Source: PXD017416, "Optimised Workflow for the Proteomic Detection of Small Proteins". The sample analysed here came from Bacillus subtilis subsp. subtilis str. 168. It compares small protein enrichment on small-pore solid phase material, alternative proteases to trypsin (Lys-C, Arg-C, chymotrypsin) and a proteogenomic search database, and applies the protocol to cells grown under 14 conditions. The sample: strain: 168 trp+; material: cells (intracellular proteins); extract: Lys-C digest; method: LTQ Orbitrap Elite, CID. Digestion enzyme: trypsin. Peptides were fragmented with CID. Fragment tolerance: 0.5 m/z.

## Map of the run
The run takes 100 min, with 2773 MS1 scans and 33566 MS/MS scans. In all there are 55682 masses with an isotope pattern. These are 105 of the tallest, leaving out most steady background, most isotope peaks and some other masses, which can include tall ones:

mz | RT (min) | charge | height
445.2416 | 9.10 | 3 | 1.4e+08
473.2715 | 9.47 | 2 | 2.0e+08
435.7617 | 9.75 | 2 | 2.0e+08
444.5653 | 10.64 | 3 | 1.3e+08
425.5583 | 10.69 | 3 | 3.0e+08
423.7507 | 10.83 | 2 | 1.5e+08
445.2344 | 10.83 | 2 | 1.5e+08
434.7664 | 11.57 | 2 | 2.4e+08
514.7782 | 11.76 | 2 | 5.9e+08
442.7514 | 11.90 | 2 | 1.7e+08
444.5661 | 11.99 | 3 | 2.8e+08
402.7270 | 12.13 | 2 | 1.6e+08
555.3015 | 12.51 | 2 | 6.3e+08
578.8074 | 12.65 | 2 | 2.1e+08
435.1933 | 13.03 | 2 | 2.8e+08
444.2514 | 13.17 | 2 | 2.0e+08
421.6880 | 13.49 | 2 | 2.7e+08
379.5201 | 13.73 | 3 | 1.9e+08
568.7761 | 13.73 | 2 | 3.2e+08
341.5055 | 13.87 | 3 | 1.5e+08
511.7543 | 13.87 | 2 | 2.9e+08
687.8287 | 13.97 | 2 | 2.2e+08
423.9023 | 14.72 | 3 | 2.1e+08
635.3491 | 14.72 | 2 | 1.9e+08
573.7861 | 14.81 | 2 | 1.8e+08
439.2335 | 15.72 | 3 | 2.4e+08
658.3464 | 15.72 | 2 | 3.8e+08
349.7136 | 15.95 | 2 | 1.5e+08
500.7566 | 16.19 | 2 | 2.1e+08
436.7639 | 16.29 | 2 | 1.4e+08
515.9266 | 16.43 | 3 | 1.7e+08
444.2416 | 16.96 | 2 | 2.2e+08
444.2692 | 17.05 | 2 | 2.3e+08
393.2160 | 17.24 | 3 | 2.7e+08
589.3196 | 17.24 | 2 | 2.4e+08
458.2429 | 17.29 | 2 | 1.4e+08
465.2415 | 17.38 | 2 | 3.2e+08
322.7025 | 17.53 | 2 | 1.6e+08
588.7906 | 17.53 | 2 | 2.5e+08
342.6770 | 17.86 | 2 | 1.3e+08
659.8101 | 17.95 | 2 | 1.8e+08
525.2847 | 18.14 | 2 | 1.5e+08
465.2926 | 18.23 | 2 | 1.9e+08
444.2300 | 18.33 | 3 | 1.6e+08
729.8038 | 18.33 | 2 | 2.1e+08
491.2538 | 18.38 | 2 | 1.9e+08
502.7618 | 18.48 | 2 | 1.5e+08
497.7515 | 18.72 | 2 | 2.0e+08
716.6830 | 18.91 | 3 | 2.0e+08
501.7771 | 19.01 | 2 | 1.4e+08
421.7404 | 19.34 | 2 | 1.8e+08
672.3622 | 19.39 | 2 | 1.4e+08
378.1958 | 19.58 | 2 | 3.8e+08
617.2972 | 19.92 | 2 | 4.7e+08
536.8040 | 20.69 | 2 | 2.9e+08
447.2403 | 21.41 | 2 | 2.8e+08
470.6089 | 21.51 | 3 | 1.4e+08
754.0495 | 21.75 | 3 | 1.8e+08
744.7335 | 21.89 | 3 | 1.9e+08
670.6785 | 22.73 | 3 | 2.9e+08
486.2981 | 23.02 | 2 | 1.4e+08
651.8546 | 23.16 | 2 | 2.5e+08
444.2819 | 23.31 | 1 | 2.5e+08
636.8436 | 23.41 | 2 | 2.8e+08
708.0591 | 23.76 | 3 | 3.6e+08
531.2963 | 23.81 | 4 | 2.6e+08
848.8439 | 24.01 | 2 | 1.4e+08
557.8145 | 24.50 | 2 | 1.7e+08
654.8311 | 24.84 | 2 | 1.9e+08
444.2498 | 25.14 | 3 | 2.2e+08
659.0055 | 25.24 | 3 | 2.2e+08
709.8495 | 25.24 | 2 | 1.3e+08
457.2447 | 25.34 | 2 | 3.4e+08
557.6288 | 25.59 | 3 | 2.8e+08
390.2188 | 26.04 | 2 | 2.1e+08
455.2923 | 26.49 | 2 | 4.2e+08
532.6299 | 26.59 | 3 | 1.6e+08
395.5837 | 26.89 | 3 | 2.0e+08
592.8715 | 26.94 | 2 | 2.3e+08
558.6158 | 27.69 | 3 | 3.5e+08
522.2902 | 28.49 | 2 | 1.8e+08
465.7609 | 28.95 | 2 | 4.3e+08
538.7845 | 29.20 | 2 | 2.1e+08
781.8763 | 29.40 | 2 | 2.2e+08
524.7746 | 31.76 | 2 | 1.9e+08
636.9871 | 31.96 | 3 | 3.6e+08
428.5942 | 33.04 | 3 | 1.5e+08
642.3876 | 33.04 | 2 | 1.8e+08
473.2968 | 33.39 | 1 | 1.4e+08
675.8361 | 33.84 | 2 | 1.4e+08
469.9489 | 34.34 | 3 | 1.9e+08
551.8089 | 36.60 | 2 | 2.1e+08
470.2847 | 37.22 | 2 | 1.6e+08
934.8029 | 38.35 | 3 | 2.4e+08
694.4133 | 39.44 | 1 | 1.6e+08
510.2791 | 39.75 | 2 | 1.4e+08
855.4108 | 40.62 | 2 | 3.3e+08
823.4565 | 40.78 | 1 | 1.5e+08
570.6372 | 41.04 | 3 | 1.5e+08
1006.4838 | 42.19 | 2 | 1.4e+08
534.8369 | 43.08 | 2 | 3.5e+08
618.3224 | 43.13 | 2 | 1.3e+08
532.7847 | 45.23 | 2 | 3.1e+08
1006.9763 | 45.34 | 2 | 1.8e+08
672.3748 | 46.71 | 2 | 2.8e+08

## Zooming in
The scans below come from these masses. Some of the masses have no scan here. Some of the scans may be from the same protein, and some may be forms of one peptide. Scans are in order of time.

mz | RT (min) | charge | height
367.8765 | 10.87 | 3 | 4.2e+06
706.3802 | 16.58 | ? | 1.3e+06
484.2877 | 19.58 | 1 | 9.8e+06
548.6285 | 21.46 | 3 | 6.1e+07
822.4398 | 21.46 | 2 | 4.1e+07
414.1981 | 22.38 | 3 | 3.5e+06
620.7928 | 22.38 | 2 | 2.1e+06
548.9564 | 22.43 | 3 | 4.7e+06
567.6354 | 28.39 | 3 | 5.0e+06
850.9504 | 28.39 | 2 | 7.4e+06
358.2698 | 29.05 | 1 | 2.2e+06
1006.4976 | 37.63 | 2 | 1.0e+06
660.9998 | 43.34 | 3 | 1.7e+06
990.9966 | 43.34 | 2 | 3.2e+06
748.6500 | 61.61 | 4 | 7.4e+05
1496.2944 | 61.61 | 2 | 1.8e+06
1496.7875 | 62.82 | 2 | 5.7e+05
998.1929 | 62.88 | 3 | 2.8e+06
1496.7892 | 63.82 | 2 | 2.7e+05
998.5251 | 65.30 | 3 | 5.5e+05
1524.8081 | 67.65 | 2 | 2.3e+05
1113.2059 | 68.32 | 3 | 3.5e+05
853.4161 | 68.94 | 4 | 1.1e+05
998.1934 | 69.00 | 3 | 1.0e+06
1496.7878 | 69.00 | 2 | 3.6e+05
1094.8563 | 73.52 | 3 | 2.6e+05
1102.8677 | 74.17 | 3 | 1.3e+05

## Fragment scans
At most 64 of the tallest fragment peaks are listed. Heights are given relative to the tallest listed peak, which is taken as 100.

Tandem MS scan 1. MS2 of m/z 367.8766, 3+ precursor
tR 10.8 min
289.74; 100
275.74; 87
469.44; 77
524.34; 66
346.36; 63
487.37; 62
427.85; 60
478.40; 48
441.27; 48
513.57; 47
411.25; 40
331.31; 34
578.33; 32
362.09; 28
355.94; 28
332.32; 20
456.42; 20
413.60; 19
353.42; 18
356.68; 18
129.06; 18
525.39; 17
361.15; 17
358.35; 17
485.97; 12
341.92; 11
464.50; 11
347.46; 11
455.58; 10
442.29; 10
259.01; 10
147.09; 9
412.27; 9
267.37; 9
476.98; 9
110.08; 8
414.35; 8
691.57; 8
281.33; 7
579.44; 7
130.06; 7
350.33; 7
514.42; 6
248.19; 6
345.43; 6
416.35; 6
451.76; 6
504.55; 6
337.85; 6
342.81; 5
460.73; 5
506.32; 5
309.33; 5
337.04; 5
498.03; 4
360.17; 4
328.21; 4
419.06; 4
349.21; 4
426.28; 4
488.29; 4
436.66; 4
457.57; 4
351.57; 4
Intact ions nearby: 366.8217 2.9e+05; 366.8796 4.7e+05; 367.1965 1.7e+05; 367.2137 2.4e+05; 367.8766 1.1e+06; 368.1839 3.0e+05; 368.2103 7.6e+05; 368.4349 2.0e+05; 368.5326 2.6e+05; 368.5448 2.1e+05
Peptide call: NRGIHLYTK
Match confidence: 99%
Fragment matches: 147.09: y1 +K, 248.19: y2 +T, 411.25: y3 +Y, 524.34: y4 +L, 331.31: y5^2 +H, 259.01: y6^3 +I, 416.35: y7^2 +G, 328.21: b3 +NRG, 441.27: b4 +I, 578.33: b5 +H, 289.74: b5^2, 691.57: b6 +L, 346.36: b6^2, 427.85: b7^2 +Y, 478.40: b8^2 +T, 129.06: y1-H2O, 469.44: b8-H2O^2, 362.09: prec-H2O^3, 110.08: imm(H), 412.27: y3 13C, 442.29: b4 13C, 525.39: y4 13C, 579.44: b5 13C

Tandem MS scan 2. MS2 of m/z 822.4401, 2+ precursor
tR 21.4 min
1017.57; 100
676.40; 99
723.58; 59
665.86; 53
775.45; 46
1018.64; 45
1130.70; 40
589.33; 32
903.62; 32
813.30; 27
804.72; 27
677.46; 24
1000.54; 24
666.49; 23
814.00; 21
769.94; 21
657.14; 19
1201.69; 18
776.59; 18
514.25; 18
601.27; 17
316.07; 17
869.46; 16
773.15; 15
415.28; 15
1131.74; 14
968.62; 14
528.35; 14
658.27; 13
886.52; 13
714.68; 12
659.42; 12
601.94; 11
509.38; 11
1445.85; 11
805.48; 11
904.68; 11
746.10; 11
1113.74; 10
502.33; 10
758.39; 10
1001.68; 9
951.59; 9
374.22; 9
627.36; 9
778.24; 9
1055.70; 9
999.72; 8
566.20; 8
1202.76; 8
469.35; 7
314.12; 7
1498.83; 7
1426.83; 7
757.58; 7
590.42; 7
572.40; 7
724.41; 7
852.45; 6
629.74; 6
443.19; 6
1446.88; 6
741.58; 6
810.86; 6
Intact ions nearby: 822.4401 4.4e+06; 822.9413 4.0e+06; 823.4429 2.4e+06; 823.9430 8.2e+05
Peptide call: VVDEAINQVSSQRAK
Match confidence: 99%
Fragment matches: 374.22: y3 +RAK, 502.33: y4 +Q, 589.33: y5 +S, 676.40: y6 +S, 775.45: y7 +V, 903.62: y8 +Q, 1017.57: y9 +N, 509.38: y9^2, 1130.70: y10 +I, 1201.69: y11 +A, 601.27: y11^2, 665.86: y12^2 +E, 1445.85: y13 +D, 723.58: y13^2, 773.15: y14^2 +V, 314.12: b3 +VVD, 443.19: b4 +E, 514.25: b5 +A, 627.36: b6 +I, 741.58: b7 +N, 869.46: b8 +Q, 968.62: b9 +V, 1055.70: b10 +S, 1426.83: b13 +SQR, 572.40: y5-NH3, 757.58: y7-H2O, 886.52: y8-NH3, 1000.54: y9-NH3, 852.45: b8-NH3, 951.59: b9-NH3, 415.28: a4, 813.30: prec-H2O^2, 590.42: y5 13C, 677.46: y6 13C, 776.59: y7 13C, 904.68: y8 13C, 1001.68: y9-NH3 13C, 1018.64: y9 13C, 1131.74: y10 13C, 1202.76: y11 13C, 1446.88: y13 13C

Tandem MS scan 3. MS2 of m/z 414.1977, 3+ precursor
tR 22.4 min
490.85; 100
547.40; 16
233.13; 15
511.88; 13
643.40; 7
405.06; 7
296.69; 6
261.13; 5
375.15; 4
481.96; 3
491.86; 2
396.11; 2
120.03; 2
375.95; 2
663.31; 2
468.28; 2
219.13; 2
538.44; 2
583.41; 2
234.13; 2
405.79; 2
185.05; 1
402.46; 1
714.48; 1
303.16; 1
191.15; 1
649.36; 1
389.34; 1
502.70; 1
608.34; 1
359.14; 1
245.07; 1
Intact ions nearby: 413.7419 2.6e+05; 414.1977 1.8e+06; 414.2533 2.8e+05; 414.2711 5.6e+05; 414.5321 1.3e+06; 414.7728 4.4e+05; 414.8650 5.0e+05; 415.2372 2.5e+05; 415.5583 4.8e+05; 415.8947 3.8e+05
Peptide call: FIC[Carbamidomethyl]LDC[Carbamidomethyl]ERK
Match confidence: 98%
Fragment matches: 296.69: y4^2, 490.85: y7^2 +C[Carbamidomethyl]LD, 547.40: y8^2 +I, 261.13: b2 +FI, 405.06: b6^2, 481.96: y7-H2O^2, 233.13: a2

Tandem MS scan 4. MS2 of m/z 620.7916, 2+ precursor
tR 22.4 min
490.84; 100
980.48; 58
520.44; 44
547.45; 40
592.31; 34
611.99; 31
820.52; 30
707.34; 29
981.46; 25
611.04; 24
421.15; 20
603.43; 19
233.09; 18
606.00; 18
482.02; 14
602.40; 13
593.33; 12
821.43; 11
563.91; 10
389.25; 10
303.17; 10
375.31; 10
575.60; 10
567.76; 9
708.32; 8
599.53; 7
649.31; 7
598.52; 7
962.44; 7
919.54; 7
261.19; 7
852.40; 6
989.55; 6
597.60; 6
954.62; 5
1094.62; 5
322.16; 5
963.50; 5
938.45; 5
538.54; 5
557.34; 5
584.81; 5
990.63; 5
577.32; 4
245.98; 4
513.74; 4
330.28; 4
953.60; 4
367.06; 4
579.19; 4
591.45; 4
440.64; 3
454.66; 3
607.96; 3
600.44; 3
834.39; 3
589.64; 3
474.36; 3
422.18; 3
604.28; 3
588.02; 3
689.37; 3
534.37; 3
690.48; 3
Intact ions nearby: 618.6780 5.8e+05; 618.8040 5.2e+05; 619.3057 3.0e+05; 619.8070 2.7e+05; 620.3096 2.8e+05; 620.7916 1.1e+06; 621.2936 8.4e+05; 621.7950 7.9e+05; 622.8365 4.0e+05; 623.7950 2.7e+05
Same neutral mass as scan 3, in a different charge state and at about the same time. Shared peaks include that scan's b2, y7^2 and y8^2.
Peptide call: FIC[Carbamidomethyl]LDC[Carbamidomethyl]ERK
Match confidence: 98%
Fragment matches: 303.17: y2 +RK, 592.31: y4 +C[Carbamidomethyl]E, 707.34: y5 +D, 820.52: y6 +L, 980.48: y7 +C[Carbamidomethyl], 490.84: y7^2, 547.45: y8^2 +I, 261.19: b2 +FI, 421.15: b3 +C[Carbamidomethyl], 534.37: b4 +L, 649.31: b5 +D, 938.45: b7 +C[Carbamidomethyl]E, 1094.62: b8 +R, 689.37: y5-H2O, 962.44: y7-H2O, 233.09: a2, 611.99: prec-H2O^2, 422.18: b3 13C, 593.33: y4 13C, 708.32: y5 13C, 821.43: y6 13C, 981.46: y7 13C

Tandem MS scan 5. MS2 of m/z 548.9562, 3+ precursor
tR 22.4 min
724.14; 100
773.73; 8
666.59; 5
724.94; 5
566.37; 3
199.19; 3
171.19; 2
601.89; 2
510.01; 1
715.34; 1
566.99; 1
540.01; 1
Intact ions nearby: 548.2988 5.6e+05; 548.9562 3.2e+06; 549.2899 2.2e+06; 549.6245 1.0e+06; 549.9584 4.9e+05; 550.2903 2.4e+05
Peptide call: VVDEAIN[Deamidated]QVSSQRAK
Match confidence: 15%
Other contenders: VVDEAINQVSSQ[Deamidated]RAK, 10%; VVDEAINQ[Deamidated]VSSQRAK, 10%
Too few site-determining ions to place the modification firmly.
Fragment matches (first sequence): 566.37: y10^2, 666.59: y12^2 +EA, 724.14: y13^2 +D, 773.73: y14^2 +V, 199.19: b2 +VV, 171.19: a2

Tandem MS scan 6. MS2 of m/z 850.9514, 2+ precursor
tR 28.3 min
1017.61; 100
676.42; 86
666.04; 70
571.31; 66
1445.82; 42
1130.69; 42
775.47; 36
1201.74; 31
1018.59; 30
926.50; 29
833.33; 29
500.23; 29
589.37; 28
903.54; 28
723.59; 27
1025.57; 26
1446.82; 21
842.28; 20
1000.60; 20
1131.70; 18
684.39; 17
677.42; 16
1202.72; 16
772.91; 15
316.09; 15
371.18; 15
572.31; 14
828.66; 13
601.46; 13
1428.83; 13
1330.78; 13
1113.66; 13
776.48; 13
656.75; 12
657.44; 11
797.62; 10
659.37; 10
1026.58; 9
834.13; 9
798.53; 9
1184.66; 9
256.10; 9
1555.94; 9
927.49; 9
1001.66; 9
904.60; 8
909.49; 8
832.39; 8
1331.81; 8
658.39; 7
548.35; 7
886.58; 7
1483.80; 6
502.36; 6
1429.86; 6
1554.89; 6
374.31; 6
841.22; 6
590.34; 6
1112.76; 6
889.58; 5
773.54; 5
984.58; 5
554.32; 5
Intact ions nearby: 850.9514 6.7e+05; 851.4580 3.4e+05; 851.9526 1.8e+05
Against scan 2, the neutral mass is about 57.02 Da heavier. The peaks in common include that scan's y9, y10, y11, y11^2, y12^2, y13, y13^2 and y14^2. Moved by the same mass: scan 2's b3 to 371.18, b4 to 500.23, b5 to 571.31, b6 to 684.39, b8 to 926.50.
Peptide call: [Carbamidomethyl]-VVDEAINQVSSQRAK
Match confidence: 90%
Fragment matches: 374.31: y3 +RAK, 502.36: y4 +Q, 589.37: y5 +S, 676.42: y6 +S, 775.47: y7 +V, 903.54: y8 +Q, 1017.61: y9 +N, 1130.69: y10 +I, 1201.74: y11 +A, 601.46: y11^2, 1330.78: y12 +E, 666.04: y12^2, 1445.82: y13 +D, 723.59: y13^2, 772.91: y14^2 +V, 256.10: b2 +[Carbamidomethyl]-VV, 371.18: b3 +D, 500.23: b4 +E, 571.31: b5 +A, 684.39: b6 +I, 926.50: b8 +NQ, 1025.57: b9 +V, 1483.80: b13, 1554.89: b14 +A, 659.37: y6-NH3, 886.58: y8-NH3, 1000.60: y9-NH3, 1113.66: y10-NH3, 1184.66: y11-NH3, 1428.83: y13-NH3, 554.32: b5-NH3, 909.49: b8-NH3, 842.28: prec-H2O^2, 590.34: y5 13C, 677.42: y6 13C, 776.48: y7 13C, 904.60: y8 13C, 927.49: b8 13C, 1001.66: y9-NH3 13C, 1018.59: y9 13C, 1026.58: b9 13C, 1131.70: y10 13C, 1202.72: y11 13C, 1331.81: y12 13C, 1429.86: y13-NH3 13C, 1446.82: y13 13C

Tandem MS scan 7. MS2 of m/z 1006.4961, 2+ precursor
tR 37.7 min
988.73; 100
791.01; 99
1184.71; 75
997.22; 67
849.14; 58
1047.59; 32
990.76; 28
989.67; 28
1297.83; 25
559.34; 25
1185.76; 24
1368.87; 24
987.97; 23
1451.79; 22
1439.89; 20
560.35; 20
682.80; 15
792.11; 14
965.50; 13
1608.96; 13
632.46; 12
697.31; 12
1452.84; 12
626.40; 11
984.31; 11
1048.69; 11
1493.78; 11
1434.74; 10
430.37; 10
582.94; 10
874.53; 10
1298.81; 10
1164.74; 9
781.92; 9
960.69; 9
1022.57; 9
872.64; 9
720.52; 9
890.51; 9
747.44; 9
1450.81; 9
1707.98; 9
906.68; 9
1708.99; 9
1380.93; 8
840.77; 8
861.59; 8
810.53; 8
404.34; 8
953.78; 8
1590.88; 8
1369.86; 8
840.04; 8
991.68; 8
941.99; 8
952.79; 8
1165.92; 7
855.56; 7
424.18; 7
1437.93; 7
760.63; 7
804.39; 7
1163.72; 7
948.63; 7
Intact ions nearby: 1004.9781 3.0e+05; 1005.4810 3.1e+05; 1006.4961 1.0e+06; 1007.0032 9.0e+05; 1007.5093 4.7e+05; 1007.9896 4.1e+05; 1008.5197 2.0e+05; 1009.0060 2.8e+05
Peptide call: unidentified

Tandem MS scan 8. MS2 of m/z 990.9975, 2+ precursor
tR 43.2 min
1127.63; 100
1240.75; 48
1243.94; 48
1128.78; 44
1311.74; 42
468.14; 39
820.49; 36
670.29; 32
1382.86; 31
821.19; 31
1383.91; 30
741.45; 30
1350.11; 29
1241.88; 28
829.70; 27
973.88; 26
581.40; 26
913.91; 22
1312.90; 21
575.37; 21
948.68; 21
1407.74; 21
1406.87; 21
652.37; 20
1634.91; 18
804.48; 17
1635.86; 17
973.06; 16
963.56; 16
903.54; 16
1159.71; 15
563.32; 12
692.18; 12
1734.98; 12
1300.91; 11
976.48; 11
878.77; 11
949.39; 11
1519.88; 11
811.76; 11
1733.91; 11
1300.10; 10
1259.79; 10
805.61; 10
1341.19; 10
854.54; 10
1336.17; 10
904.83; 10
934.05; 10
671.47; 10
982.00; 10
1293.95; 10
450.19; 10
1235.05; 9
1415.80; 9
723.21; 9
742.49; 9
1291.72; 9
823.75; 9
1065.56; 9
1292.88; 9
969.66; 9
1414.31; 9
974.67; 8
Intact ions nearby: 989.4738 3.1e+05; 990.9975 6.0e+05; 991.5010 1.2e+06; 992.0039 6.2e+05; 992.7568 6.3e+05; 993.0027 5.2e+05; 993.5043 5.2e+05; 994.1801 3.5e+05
Peptide call: [Delta:H(2)C(2)]-EADGSIAALHSVNDLDVTK
Match confidence: 85%
Fragment matches: 575.37: y5, 804.48: y7 +ND, 903.54: y8 +V, 1127.63: y10 +HS, 1240.75: y11 +L, 1311.74: y12 +A, 1382.86: y13 +A, 692.18: y13^2, 820.49: y16^2 +GSI, 670.29: b7, 741.45: b8 +A, 854.54: b9 +L, 1291.72: b13, 1406.87: b14 +D, 1519.88: b15 +L, 1634.91: b16 +D, 1733.91: b17 +V, 581.40: b6-H2O, 652.37: b7-H2O, 1159.71: b12-H2O, 963.56: a10, 982.00: prec-H2O^2, 671.47: b7 13C, 742.49: b8 13C, 805.61: y7 13C, 1128.78: y10 13C, 1241.88: y11 13C, 1292.88: b13 13C, 1312.90: y12 13C, 1383.91: y13 13C, 1407.74: b14 13C, 1635.86: b16 13C, 1734.98: b17 13C

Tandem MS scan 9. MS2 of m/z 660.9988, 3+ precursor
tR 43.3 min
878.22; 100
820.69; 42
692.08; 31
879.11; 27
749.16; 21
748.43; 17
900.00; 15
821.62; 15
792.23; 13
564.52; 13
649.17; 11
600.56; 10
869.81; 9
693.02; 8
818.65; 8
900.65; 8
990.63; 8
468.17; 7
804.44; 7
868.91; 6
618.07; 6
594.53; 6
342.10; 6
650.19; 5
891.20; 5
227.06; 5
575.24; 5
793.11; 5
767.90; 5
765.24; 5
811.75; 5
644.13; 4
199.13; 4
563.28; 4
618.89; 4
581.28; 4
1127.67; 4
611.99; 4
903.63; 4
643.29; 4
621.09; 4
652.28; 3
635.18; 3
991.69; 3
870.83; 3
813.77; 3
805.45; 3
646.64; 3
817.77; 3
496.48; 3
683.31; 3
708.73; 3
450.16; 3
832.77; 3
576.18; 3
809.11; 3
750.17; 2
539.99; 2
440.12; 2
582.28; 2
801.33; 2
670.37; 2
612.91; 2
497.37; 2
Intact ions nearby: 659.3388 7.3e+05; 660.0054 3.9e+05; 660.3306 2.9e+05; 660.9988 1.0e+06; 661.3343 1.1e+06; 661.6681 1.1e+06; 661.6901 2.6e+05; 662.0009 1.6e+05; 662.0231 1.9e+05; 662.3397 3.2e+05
The same neutral mass as scan 8, at another charge and at about the same time. Recurring here: scan 8's b7, y5, y7, y8, y10, y13^2 and y16^2.
Peptide call: [Delta:H(2)C(2)]-EADGSIAALHSVNDLDVTK
Match confidence: 85%
Fragment matches: 575.24: y5, 804.44: y7 +ND, 903.63: y8 +V, 990.63: y9 +S, 1127.67: y10 +H, 564.52: y10^2, 621.09: y11^2 +L, 692.08: y13^2 +AA, 748.43: y14^2 +I, 792.23: y15^2 +S, 820.69: y16^2 +G, 878.22: y17^2 +D, 227.06: b2 +[Delta:H(2)C(2)]-EA, 342.10: b3 +D, 670.37: b7, 539.99: b11^2, 468.17: b5-H2O, 581.28: b6-H2O, 652.28: b7-H2O, 199.13: a2, 576.18: y5 13C, 805.45: y7 13C

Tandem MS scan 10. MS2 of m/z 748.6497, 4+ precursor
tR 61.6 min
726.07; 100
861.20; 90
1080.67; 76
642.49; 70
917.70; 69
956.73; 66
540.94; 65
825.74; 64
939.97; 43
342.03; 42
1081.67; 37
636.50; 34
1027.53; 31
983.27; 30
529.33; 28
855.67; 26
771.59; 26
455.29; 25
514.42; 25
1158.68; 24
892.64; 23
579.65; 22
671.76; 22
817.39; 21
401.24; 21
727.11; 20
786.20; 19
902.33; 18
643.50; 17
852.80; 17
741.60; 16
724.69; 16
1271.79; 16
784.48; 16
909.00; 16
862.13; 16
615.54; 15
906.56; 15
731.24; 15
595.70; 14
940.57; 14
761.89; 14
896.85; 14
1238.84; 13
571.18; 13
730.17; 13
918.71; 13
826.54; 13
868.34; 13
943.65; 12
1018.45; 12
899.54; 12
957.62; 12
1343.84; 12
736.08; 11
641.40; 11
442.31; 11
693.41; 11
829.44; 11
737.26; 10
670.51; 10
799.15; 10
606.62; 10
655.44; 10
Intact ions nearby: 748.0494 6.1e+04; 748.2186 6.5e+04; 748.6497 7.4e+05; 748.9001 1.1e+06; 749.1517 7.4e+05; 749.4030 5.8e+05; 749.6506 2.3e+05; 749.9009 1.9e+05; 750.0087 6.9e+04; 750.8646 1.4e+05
Peptide call: NNILSQASQAMLAQANQQPQNVLQLLR
Match confidence: 99%
Fragment matches: 401.24: y3 +LLR, 529.33: y4 +Q, 642.49: y5 +L, 741.60: y6 +V, 855.67: y7 +N, 1080.67: y9 +PQ, 540.94: y9^2, 726.07: y12^2 +NQQ, 761.89: y13^2 +A, 825.74: y14^2 +Q, 861.20: y15^2 +A, 917.70: y16^2 +L, 983.27: y17^2 +M, 1018.45: y18^2 +A, 342.03: b3 +NNI, 455.29: b4 +L, 670.51: b6 +SQ, 1027.53: b10, 1158.68: b11 +M, 1271.79: b12 +L, 636.50: b12^2, 671.76: b13^2 +A, 736.08: b14^2 +Q, 771.59: b15^2 +A, 892.64: b17^2 +NQ, 956.73: b18^2 +Q, 1343.84: b25-H2O^2, 643.50: y5 13C, 1081.67: y9 13C

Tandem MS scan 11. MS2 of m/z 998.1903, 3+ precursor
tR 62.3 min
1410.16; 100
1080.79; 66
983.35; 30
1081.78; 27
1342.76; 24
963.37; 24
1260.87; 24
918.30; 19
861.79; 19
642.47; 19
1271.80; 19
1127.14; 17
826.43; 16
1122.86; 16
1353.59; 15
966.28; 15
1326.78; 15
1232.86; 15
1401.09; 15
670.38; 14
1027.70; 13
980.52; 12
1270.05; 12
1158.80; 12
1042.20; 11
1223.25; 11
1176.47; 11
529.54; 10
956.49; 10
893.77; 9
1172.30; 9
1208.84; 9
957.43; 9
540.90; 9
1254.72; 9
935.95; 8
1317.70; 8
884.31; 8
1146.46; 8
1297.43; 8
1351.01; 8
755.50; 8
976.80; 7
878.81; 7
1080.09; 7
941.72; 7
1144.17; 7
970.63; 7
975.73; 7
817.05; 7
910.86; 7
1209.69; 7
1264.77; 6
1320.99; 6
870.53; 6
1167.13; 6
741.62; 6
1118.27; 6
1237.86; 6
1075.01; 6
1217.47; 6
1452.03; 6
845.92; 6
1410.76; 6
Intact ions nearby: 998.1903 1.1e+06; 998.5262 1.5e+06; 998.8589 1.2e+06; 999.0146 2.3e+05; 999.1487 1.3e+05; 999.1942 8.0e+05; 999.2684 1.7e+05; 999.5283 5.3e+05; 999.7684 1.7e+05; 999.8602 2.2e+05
Peptide call: NNILSQASQAMLAQANQQ[Deamidated]PQNVLQLLR
Match confidence: 35%
Other contenders: NNILSQASQAMLAQANQ[Deamidated]QPQNVLQLLR, 25%; NNILSQASQAMLAQAN[Deamidated]QQPQNVLQLLR, 25%; NNILSQASQAMLAQ[Deamidated]ANQQPQNVLQLLR, 5%
Too few site-determining ions to place the modification firmly.
Fragment matches (first sequence): 529.54: y4, 642.47: y5 +L, 1080.79: y9, 540.90: y9^2, 1452.03: y12 +NQQ[Deamidated], 826.43: y14^2 +QA, 861.79: y15^2 +A, 918.30: y16^2 +L, 1270.05: y23^2, 670.38: b6, 956.49: b9 +ASQ, 1027.70: b10 +A, 1158.80: b11 +M, 1271.80: b12 +L, 1342.76: b13 +A, 1176.47: b22^2, 1232.86: b23^2 +L, 1353.59: b25^2 +QL, 1410.16: b26^2 +L, 1260.87: y23-H2O^2, 1254.72: b12-NH3, 1167.13: b22-H2O^2, 1401.09: b26-H2O^2, 1081.78: y9 13C

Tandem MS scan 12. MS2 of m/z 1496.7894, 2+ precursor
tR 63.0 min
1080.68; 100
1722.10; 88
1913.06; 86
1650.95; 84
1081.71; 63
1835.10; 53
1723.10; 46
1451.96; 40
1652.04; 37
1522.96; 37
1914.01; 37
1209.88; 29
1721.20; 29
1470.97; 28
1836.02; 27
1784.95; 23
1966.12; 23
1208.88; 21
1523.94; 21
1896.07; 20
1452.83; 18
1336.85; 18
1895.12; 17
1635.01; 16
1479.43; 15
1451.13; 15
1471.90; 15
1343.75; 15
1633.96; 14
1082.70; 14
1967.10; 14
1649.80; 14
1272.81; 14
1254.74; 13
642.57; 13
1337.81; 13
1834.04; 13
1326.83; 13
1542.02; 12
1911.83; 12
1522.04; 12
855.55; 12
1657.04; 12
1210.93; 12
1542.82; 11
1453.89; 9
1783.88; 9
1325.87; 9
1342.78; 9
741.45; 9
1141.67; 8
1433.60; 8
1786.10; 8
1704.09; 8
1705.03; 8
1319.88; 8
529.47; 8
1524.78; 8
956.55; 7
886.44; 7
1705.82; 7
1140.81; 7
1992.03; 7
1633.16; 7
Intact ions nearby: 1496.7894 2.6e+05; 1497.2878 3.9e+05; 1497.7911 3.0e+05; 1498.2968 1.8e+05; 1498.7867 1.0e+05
Peptide call: NNILSQASQAMLAQAN[Deamidated]QQPQNVLQLLR
Match confidence: 45%
Other contenders: NNILSQASQAMLAQANQ[Deamidated]QPQNVLQLLR, 25%; NNILSQASQAMLAQANQQ[Deamidated]PQNVLQLLR, 20%
Too few site-determining ions to place the modification firmly.
Fragment matches (first sequence): 529.47: y4, 642.57: y5 +L, 855.55: y7 +NV, 1080.68: y9 +PQ, 1208.88: y10 +Q, 1336.85: y11 +Q, 1451.96: y12 +N[Deamidated], 1522.96: y13 +A, 1650.95: y14 +Q, 1722.10: y15 +A, 1835.10: y16 +L, 1966.12: y17 +M, 741.45: b7, 956.55: b9 +SQ, 1342.78: b13, 1470.97: b14 +Q, 1542.02: b15 +A, 1657.04: b16 +N[Deamidated], 1784.95: b17 +Q, 1913.06: b18 +Q, 1319.88: y11-NH3, 1633.96: y14-NH3, 1140.81: b11-H2O, 1141.67: b11-NH3, 1254.74: b12-NH3, 1992.03: b19-H2O, 1081.71: y9 13C, 1337.81: y11 13C, 1471.90: b14 13C, 1523.94: y13 13C, 1542.82: b15 13C, 1635.01: y14-NH3 13C, 1652.04: y14 13C, 1723.10: y15 13C, 1786.10: b17 13C, 1836.02: y16 13C, 1914.01: b18 13C, 1967.10: y17 13C

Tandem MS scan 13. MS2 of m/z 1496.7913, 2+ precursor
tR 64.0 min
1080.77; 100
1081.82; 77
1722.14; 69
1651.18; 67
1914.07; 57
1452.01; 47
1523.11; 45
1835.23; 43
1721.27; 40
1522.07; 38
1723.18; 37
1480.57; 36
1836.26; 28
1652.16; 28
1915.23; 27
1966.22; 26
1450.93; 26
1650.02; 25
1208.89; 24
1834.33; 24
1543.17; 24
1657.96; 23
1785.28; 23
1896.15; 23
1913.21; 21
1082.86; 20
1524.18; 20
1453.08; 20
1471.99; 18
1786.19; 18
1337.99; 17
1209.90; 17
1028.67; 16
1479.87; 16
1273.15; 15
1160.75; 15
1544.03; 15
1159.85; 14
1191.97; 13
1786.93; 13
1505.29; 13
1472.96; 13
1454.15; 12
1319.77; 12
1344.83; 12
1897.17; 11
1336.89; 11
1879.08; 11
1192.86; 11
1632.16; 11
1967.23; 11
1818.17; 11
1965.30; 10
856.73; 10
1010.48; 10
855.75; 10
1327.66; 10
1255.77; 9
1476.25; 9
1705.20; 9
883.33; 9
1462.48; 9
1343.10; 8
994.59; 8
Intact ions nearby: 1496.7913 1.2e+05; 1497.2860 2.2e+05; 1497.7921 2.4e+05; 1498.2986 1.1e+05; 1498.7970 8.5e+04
Peptide call: NN[Deamidated]ILSQASQAMLAQANQQPQNVLQLLR
Match confidence: 20%
Other contenders: NNILSQ[Deamidated]ASQAMLAQANQQPQNVLQLLR, 20%; NNILSQASQ[Deamidated]AMLAQANQQPQNVLQLLR, 15%; NNILSQASQAMLAQ[Deamidated]ANQQPQNVLQLLR, 15%
Too few site-determining ions to place the modification firmly.
Fragment matches (first sequence): 855.75: y7, 1080.77: y9 +PQ, 1208.89: y10 +Q, 1336.89: y11 +Q, 1450.93: y12 +N, 1522.07: y13 +A, 1650.02: y14 +Q, 1721.27: y15 +A, 1834.33: y16 +L, 1965.30: y17 +M, 1028.67: b10, 1159.85: b11 +M, 1471.99: b14 +LAQ, 1543.17: b15 +A, 1785.28: b17 +NQ, 1913.21: b18 +Q, 1191.97: y10-NH3, 1255.77: b12-NH3, 1896.15: b18-NH3, 1081.82: y9 13C, 1192.86: y10-NH3 13C, 1209.90: y10 13C, 1472.96: b14 13C, 1544.03: b15 13C, 1786.19: b17 13C, 1897.17: b18-NH3 13C

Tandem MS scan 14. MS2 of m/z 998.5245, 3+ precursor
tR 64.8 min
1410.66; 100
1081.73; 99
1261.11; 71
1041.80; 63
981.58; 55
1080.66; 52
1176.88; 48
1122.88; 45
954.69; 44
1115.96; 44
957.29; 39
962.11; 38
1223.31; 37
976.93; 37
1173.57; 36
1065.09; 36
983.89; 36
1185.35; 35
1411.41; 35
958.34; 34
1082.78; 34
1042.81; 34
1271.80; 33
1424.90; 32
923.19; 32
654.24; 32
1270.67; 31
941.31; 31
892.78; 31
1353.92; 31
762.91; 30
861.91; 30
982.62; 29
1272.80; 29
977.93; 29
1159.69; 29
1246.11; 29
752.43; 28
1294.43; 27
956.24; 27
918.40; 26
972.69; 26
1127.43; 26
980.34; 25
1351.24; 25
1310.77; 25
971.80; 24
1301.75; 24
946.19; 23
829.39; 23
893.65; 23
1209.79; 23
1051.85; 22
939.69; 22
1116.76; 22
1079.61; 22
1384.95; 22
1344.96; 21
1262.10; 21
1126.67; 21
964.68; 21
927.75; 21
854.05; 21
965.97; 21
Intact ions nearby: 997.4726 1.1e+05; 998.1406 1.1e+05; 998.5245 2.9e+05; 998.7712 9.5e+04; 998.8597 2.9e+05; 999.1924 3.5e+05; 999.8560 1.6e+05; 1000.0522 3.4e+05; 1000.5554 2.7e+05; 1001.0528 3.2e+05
Peptide call: no confident match

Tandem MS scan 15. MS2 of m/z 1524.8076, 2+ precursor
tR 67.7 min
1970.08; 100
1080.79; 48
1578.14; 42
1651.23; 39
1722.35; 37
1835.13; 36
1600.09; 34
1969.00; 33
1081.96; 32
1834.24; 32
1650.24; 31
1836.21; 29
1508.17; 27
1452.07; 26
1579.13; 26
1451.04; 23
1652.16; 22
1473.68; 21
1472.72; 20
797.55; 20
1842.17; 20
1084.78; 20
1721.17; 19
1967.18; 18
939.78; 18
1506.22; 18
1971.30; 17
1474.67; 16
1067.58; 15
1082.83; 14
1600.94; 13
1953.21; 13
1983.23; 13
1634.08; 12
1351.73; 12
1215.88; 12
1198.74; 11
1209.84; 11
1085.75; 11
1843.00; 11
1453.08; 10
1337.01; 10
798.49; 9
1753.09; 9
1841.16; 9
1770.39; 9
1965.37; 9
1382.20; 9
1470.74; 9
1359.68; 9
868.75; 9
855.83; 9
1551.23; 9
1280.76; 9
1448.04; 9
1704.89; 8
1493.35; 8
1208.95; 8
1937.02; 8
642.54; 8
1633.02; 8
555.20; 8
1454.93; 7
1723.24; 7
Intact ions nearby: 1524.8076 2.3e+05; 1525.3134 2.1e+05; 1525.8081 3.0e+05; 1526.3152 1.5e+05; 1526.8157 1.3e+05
Relative to scan 10, the neutral mass is about 57.03 Da heavier. The peaks in common include scan 10's y5, y7 and y9. Moved by the same mass: scan 10's b10 to 1084.78, b11 to 1215.88.
Peptide call: [Carbamidomethyl]-NNILSQASQAMLAQANQQPQNVLQLLR
Match confidence: 65%
Fragment matches: 642.54: y5, 855.83: y7 +NV, 1080.79: y9 +PQ, 1208.95: y10 +Q, 1337.01: y11 +Q, 1451.04: y12 +N, 1650.24: y14 +QA, 1721.17: y15 +A, 1834.24: y16 +L, 1965.37: y17 +M, 1084.78: b10, 1215.88: b11 +M, 1841.16: b17, 1969.00: b18 +Q, 1633.02: y14-NH3, 868.75: b8-NH3, 1067.58: b10-NH3, 1198.74: b11-NH3, 1081.96: y9 13C, 1085.75: b10 13C, 1651.23: y14 13C, 1835.13: y16 13C

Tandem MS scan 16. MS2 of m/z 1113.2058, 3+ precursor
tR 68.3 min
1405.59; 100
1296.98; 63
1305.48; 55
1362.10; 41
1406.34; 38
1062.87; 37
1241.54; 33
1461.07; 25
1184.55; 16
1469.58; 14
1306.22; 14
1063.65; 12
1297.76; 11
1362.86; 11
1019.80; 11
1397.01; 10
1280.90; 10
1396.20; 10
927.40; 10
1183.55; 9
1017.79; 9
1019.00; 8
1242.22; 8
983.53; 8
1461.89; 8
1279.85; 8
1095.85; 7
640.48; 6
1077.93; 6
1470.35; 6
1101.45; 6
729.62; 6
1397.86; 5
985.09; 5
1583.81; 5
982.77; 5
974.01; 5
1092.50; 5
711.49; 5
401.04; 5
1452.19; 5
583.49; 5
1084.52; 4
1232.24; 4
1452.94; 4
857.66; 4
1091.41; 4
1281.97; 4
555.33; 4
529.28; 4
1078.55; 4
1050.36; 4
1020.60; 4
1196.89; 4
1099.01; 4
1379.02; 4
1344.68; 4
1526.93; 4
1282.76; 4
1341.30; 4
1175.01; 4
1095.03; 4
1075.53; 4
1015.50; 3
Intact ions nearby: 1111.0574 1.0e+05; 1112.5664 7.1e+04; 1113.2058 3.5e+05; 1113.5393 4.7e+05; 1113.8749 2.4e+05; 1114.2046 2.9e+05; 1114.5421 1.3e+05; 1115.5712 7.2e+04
Peptide call: ATDLQSIQDEISALTDEIDGISNRTE[Carbamidomethyl]FNGK
Match confidence: 35%
Fragment matches: 555.33: y9^2, 640.48: y11^2 +GI, 927.40: y16^2, 983.53: y17^2 +L, 1062.87: y19^2 +SA, 1183.55: y21^2 +EI, 1241.54: y22^2 +D, 1305.48: y23^2 +Q, 1362.10: y24^2 +I, 1405.59: y25^2 +S, 1469.58: y26^2 +Q, 1017.79: y27^3 +L, 401.04: b4, 529.28: b5 +Q, 1101.45: b10, 1092.50: y9-NH3, 1396.20: y25-H2O^2, 1397.01: y25-NH3^2, 1084.52: b10-NH3

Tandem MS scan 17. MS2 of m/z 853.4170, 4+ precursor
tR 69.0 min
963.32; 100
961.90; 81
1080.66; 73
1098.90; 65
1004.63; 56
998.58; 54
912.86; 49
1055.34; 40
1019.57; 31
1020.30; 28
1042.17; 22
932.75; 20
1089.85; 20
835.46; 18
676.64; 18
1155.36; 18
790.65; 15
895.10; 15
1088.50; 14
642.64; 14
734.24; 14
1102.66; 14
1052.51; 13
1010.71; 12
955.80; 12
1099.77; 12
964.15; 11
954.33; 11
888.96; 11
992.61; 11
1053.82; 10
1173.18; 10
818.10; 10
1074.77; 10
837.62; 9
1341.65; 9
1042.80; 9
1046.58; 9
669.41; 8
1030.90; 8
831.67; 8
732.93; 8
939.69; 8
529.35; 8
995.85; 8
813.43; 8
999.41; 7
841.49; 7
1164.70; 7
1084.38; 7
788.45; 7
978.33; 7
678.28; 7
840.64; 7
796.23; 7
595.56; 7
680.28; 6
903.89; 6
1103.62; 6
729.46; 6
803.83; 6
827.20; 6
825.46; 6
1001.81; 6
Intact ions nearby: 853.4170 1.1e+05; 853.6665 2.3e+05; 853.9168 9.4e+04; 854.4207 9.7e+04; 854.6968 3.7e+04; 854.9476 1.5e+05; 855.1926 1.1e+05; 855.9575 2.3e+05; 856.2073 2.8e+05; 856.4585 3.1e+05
Peptide call: ATDLQSIQDEISALTDEIDGISN[Deamidated]RTEFN[Deamidated]GKK
Match confidence: 65%
Other contenders: ATDLQSIQ[Deamidated]DEISALTDEIDGISNRTEFN[Deamidated]GKK, 15%; ATDLQSIQDEISALTDEIDGISNR[Deamidated]TEFN[Deamidated]GKK, 5%
Too few site-determining ions to place the modification firmly.
Fragment matches (first sequence): 912.86: y16^2, 963.32: y17^2 +T, 1020.30: y18^2 +L, 1055.34: y19^2 +A, 1098.90: y20^2 +S, 1341.65: y24^2, 895.10: y24^3, 932.75: y25^3 +I, 961.90: y26^3 +S, 1004.63: y27^3 +Q, 1042.17: y28^3 +L, 1080.66: y29^3 +D, 529.35: b5, 729.46: b7 +SI, 1164.70: y10-H2O, 903.89: y16-H2O^2

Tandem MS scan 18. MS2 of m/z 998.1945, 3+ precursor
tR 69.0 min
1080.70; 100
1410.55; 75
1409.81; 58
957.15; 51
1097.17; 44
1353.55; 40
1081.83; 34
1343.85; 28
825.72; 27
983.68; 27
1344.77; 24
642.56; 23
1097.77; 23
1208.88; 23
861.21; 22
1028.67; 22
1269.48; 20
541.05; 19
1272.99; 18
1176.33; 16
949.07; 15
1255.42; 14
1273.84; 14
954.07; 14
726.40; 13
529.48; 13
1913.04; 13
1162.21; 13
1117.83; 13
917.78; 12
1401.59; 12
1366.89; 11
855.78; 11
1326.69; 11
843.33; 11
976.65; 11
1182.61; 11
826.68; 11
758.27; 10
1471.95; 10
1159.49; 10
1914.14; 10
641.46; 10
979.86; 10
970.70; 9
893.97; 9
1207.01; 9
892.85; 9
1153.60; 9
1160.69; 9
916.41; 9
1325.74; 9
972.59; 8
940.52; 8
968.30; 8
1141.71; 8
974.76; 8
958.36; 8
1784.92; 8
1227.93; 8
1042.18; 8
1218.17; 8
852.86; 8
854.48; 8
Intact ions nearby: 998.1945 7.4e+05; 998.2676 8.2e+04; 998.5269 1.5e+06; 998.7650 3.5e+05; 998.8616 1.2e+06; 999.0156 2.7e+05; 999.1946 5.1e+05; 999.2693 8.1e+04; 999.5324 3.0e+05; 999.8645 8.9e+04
Peptide call: NNILSQASQ[Deamidated]AMLAQANQQPQNVLQLLR
Match confidence: 30%
Other contenders: N[Deamidated]NILSQASQAMLAQANQQPQNVLQLLR, 30%; NN[Deamidated]ILSQASQAMLAQANQQPQNVLQLLR, 20%; NNILSQ[Deamidated]ASQAMLAQANQQPQNVLQLLR, 10%
Too few site-determining ions to place the modification firmly.
Fragment matches (first sequence): 529.48: y4, 642.56: y5 +L, 855.78: y7 +NV, 983.68: y8 +Q, 1080.70: y9 +P, 541.05: y9^2, 1208.88: y10 +Q, 825.72: y14^2, 861.21: y15^2 +A, 917.78: y16^2 +L, 1162.21: y21^2, 1028.67: b10, 1159.49: b11 +M, 1343.85: b13 +LA, 1471.95: b14 +Q, 1784.92: b17 +ANQ, 1913.04: b18 +Q, 957.15: b18^2, 1176.33: b22^2, 1353.55: b25^2 +LQL, 1409.81: b26^2 +L, 852.86: y15-NH3^2, 940.52: b9-NH3, 1141.71: b11-H2O, 1117.83: b21-H2O^2 or y20-H2O^2, 1326.69: y24^2 or b13-NH3, 1081.83: y9 13C, 1344.77: b13 13C, 1914.14: b18 13C

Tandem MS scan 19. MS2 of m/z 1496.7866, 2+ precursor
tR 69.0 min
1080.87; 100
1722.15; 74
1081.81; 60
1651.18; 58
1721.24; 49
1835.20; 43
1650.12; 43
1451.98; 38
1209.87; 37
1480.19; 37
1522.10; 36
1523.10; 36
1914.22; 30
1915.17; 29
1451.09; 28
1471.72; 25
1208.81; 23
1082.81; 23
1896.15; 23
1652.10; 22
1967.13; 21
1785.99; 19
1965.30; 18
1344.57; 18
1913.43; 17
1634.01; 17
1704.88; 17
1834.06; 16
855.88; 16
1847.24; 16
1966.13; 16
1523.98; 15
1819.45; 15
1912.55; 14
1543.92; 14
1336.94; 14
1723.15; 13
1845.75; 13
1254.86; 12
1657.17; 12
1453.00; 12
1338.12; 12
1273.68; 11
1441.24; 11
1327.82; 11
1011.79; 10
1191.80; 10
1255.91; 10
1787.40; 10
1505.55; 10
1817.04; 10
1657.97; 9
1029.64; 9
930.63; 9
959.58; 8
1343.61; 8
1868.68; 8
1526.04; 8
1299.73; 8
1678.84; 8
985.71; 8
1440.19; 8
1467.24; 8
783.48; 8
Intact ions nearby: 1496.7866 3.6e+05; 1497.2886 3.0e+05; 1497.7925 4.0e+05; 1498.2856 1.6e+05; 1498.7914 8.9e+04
Peptide call: NN[Deamidated]ILSQASQAMLAQANQQPQNVLQLLR
Match confidence: 20%
Other contenders: NNILSQ[Deamidated]ASQAMLAQANQQPQNVLQLLR, 15%; NNILSQASQAMLAQAN[Deamidated]QQPQNVLQLLR, 15%; NNILSQASQ[Deamidated]AMLAQANQQPQNVLQLLR, 10%
Too few site-determining ions to place the modification firmly.
Fragment matches (first sequence): 855.88: y7, 1080.87: y9 +PQ, 1208.81: y10 +Q, 1336.94: y11 +Q, 1451.09: y12 +N, 1522.10: y13 +A, 1650.12: y14 +Q, 1721.24: y15 +A, 1834.06: y16 +L, 1965.30: y17 +M, 1440.19: y26^2, 1471.72: b14, 1657.17: b16 +AN, 1191.80: y10-NH3, 1011.79: b10-NH3, 1254.86: b12-H2O, 1526.04: b15-NH3, 1896.15: b18-NH3, 1081.81: y9 13C, 1338.12: y11 13C, 1523.10: y13 13C, 1657.97: b16 13C, 1966.13: y17 13C

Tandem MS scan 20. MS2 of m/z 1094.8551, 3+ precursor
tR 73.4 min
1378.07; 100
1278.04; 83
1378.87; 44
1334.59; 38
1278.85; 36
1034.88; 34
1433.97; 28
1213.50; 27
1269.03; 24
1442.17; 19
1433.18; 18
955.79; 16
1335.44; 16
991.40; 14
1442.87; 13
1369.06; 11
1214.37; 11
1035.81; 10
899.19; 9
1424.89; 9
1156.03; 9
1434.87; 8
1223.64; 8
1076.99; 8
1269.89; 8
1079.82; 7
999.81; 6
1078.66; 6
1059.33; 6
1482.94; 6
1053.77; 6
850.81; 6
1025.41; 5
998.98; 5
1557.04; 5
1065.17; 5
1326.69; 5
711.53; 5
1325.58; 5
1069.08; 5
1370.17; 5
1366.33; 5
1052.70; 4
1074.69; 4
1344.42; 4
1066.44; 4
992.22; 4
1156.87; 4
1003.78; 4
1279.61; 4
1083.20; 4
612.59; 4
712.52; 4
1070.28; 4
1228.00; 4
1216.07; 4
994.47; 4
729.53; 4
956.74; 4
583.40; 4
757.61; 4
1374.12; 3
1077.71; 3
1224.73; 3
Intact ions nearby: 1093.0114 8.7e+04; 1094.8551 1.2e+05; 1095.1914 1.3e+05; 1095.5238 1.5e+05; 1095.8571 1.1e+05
Peptide call: ATDLQSIQDEISALTDEIDGISN[Deamidated]RTEFN[Deamidated]GK
Match confidence: 40%
Fragment matches: 899.19: y16^2, 991.40: y18^2 +AL, 1034.88: y19^2 +S, 1156.03: y21^2 +EI, 1213.50: y22^2 +D, 1278.04: y23^2 +Q, 1334.59: y24^2 +I, 1378.07: y25^2 +S, 1442.17: y26^2 +Q, 729.53: b7, 1216.07: b23^2, 1482.94: b27^2, 1269.03: y23-H2O^2 or y23-NH3^2, 1369.06: y25-H2O^2 or y25-NH3^2

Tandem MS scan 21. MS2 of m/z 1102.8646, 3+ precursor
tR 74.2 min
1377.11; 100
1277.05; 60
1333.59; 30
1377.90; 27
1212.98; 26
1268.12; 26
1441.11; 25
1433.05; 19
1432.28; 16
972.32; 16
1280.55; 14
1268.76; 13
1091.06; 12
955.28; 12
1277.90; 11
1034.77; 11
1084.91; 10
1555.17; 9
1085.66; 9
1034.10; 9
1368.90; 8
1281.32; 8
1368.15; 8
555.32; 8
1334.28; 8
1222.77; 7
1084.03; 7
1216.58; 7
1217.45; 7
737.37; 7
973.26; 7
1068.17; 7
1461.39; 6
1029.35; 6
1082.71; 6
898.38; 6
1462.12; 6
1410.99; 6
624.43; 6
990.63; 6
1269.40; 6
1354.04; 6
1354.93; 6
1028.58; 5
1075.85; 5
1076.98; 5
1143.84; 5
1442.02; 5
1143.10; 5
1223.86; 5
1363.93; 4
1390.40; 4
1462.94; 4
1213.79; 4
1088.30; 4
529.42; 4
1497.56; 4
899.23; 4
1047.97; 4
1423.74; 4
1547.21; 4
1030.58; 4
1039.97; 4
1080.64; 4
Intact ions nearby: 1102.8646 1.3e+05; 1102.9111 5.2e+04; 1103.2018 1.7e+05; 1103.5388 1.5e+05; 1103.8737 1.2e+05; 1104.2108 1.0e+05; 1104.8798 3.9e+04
Peptide call: [Delta:H(2)C(2)]-ATDLQSIQDEISALTDEIDGISNRTEFNGK
Match confidence: 30%
Fragment matches: 898.38: y16^2, 955.28: y17^2 +L, 990.63: y18^2 +A, 1212.98: y22^2, 1277.05: y23^2 +Q, 1333.59: y24^2 +I, 1377.11: y25^2 +S, 1441.11: y26^2 +Q, 1555.17: y28^2 +DL, 555.32: b5, 737.37: b7-H2O, 1034.10: y19^2 or b19-H2O^2

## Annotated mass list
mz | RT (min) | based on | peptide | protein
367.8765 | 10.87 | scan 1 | NRGIHLYTK | csfB
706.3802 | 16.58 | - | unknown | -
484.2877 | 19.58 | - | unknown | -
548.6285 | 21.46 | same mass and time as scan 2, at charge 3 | VVDEAINQVSSQRAK | hag
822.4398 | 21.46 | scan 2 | VVDEAINQVSSQRAK | hag
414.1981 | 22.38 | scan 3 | FIC[Carbamidomethyl]LDC[Carbamidomethyl]ERK | csfB
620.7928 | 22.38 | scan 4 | FIC[Carbamidomethyl]LDC[Carbamidomethyl]ERK | csfB
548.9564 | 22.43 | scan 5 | VVDEAIN[Deamidated]QVSSQRAK (only a guess) | hag, if the peptide is right
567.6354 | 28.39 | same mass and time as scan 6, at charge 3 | [Carbamidomethyl]-VVDEAINQVSSQRAK | hag
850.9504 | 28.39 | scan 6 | [Carbamidomethyl]-VVDEAINQVSSQRAK | hag
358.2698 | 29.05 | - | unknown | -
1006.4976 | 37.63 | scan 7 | unknown | -
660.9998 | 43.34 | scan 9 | [Delta:H(2)C(2)]-EADGSIAALHSVNDLDVTK | hag
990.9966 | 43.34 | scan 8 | [Delta:H(2)C(2)]-EADGSIAALHSVNDLDVTK | hag
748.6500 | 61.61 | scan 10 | NNILSQASQAMLAQANQQPQNVLQLLR | hag
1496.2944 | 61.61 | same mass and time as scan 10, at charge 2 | NNILSQASQAMLAQANQQPQNVLQLLR | hag
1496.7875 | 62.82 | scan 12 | NNILSQASQAMLAQAN[Deamidated]QQPQNVLQLLR (site uncertain) | hag
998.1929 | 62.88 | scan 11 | NNILSQASQAMLAQANQQ[Deamidated]PQNVLQLLR (site uncertain) | hag
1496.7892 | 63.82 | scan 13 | NN[Deamidated]ILSQASQAMLAQANQQPQNVLQLLR (only a guess) | hag, if the peptide is right
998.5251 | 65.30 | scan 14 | unknown | -
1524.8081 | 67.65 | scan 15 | [Carbamidomethyl]-NNILSQASQAMLAQANQQPQNVLQLLR (uncertain) | hag, if the peptide is right
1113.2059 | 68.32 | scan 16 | ATDLQSIQDEISALTDEIDGISNRTE[Carbamidomethyl]FNGK (only a guess) | hag, if the peptide is right
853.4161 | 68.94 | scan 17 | ATDLQSIQDEISALTDEIDGISN[Deamidated]RTEFN[Deamidated]GKK (site uncertain) | hag
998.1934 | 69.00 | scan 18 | NNILSQASQ[Deamidated]AMLAQANQQPQNVLQLLR (site uncertain) | hag
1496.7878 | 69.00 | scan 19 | NN[Deamidated]ILSQASQAMLAQANQQPQNVLQLLR (only a guess) | hag, if the peptide is right
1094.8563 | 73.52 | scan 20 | ATDLQSIQDEISALTDEIDGISN[Deamidated]RTEFN[Deamidated]GK (only a guess) | hag, if the peptide is right
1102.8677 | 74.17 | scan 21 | [Delta:H(2)C(2)]-ATDLQSIQDEISALTDEIDGISNRTEFNGK (only a guess) | hag, if the peptide is right

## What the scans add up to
- Scans 1, 3 and 4: 2 peptides of Anti-sigma-G factor Gin (csfB, P37534). These scans cover residues 19-36 of its 64 residues.
- Scans 2, 6, 8, 9, 10, 11, 12, 17 and 18: 4 peptides of Flagellin (hag, P02968). These scans cover residues 106-136, 183-201, 220-234 and 278-304 of its 304 residues. Scans 5, 13, 15, 16, 19, 20 and 21 may belong here too.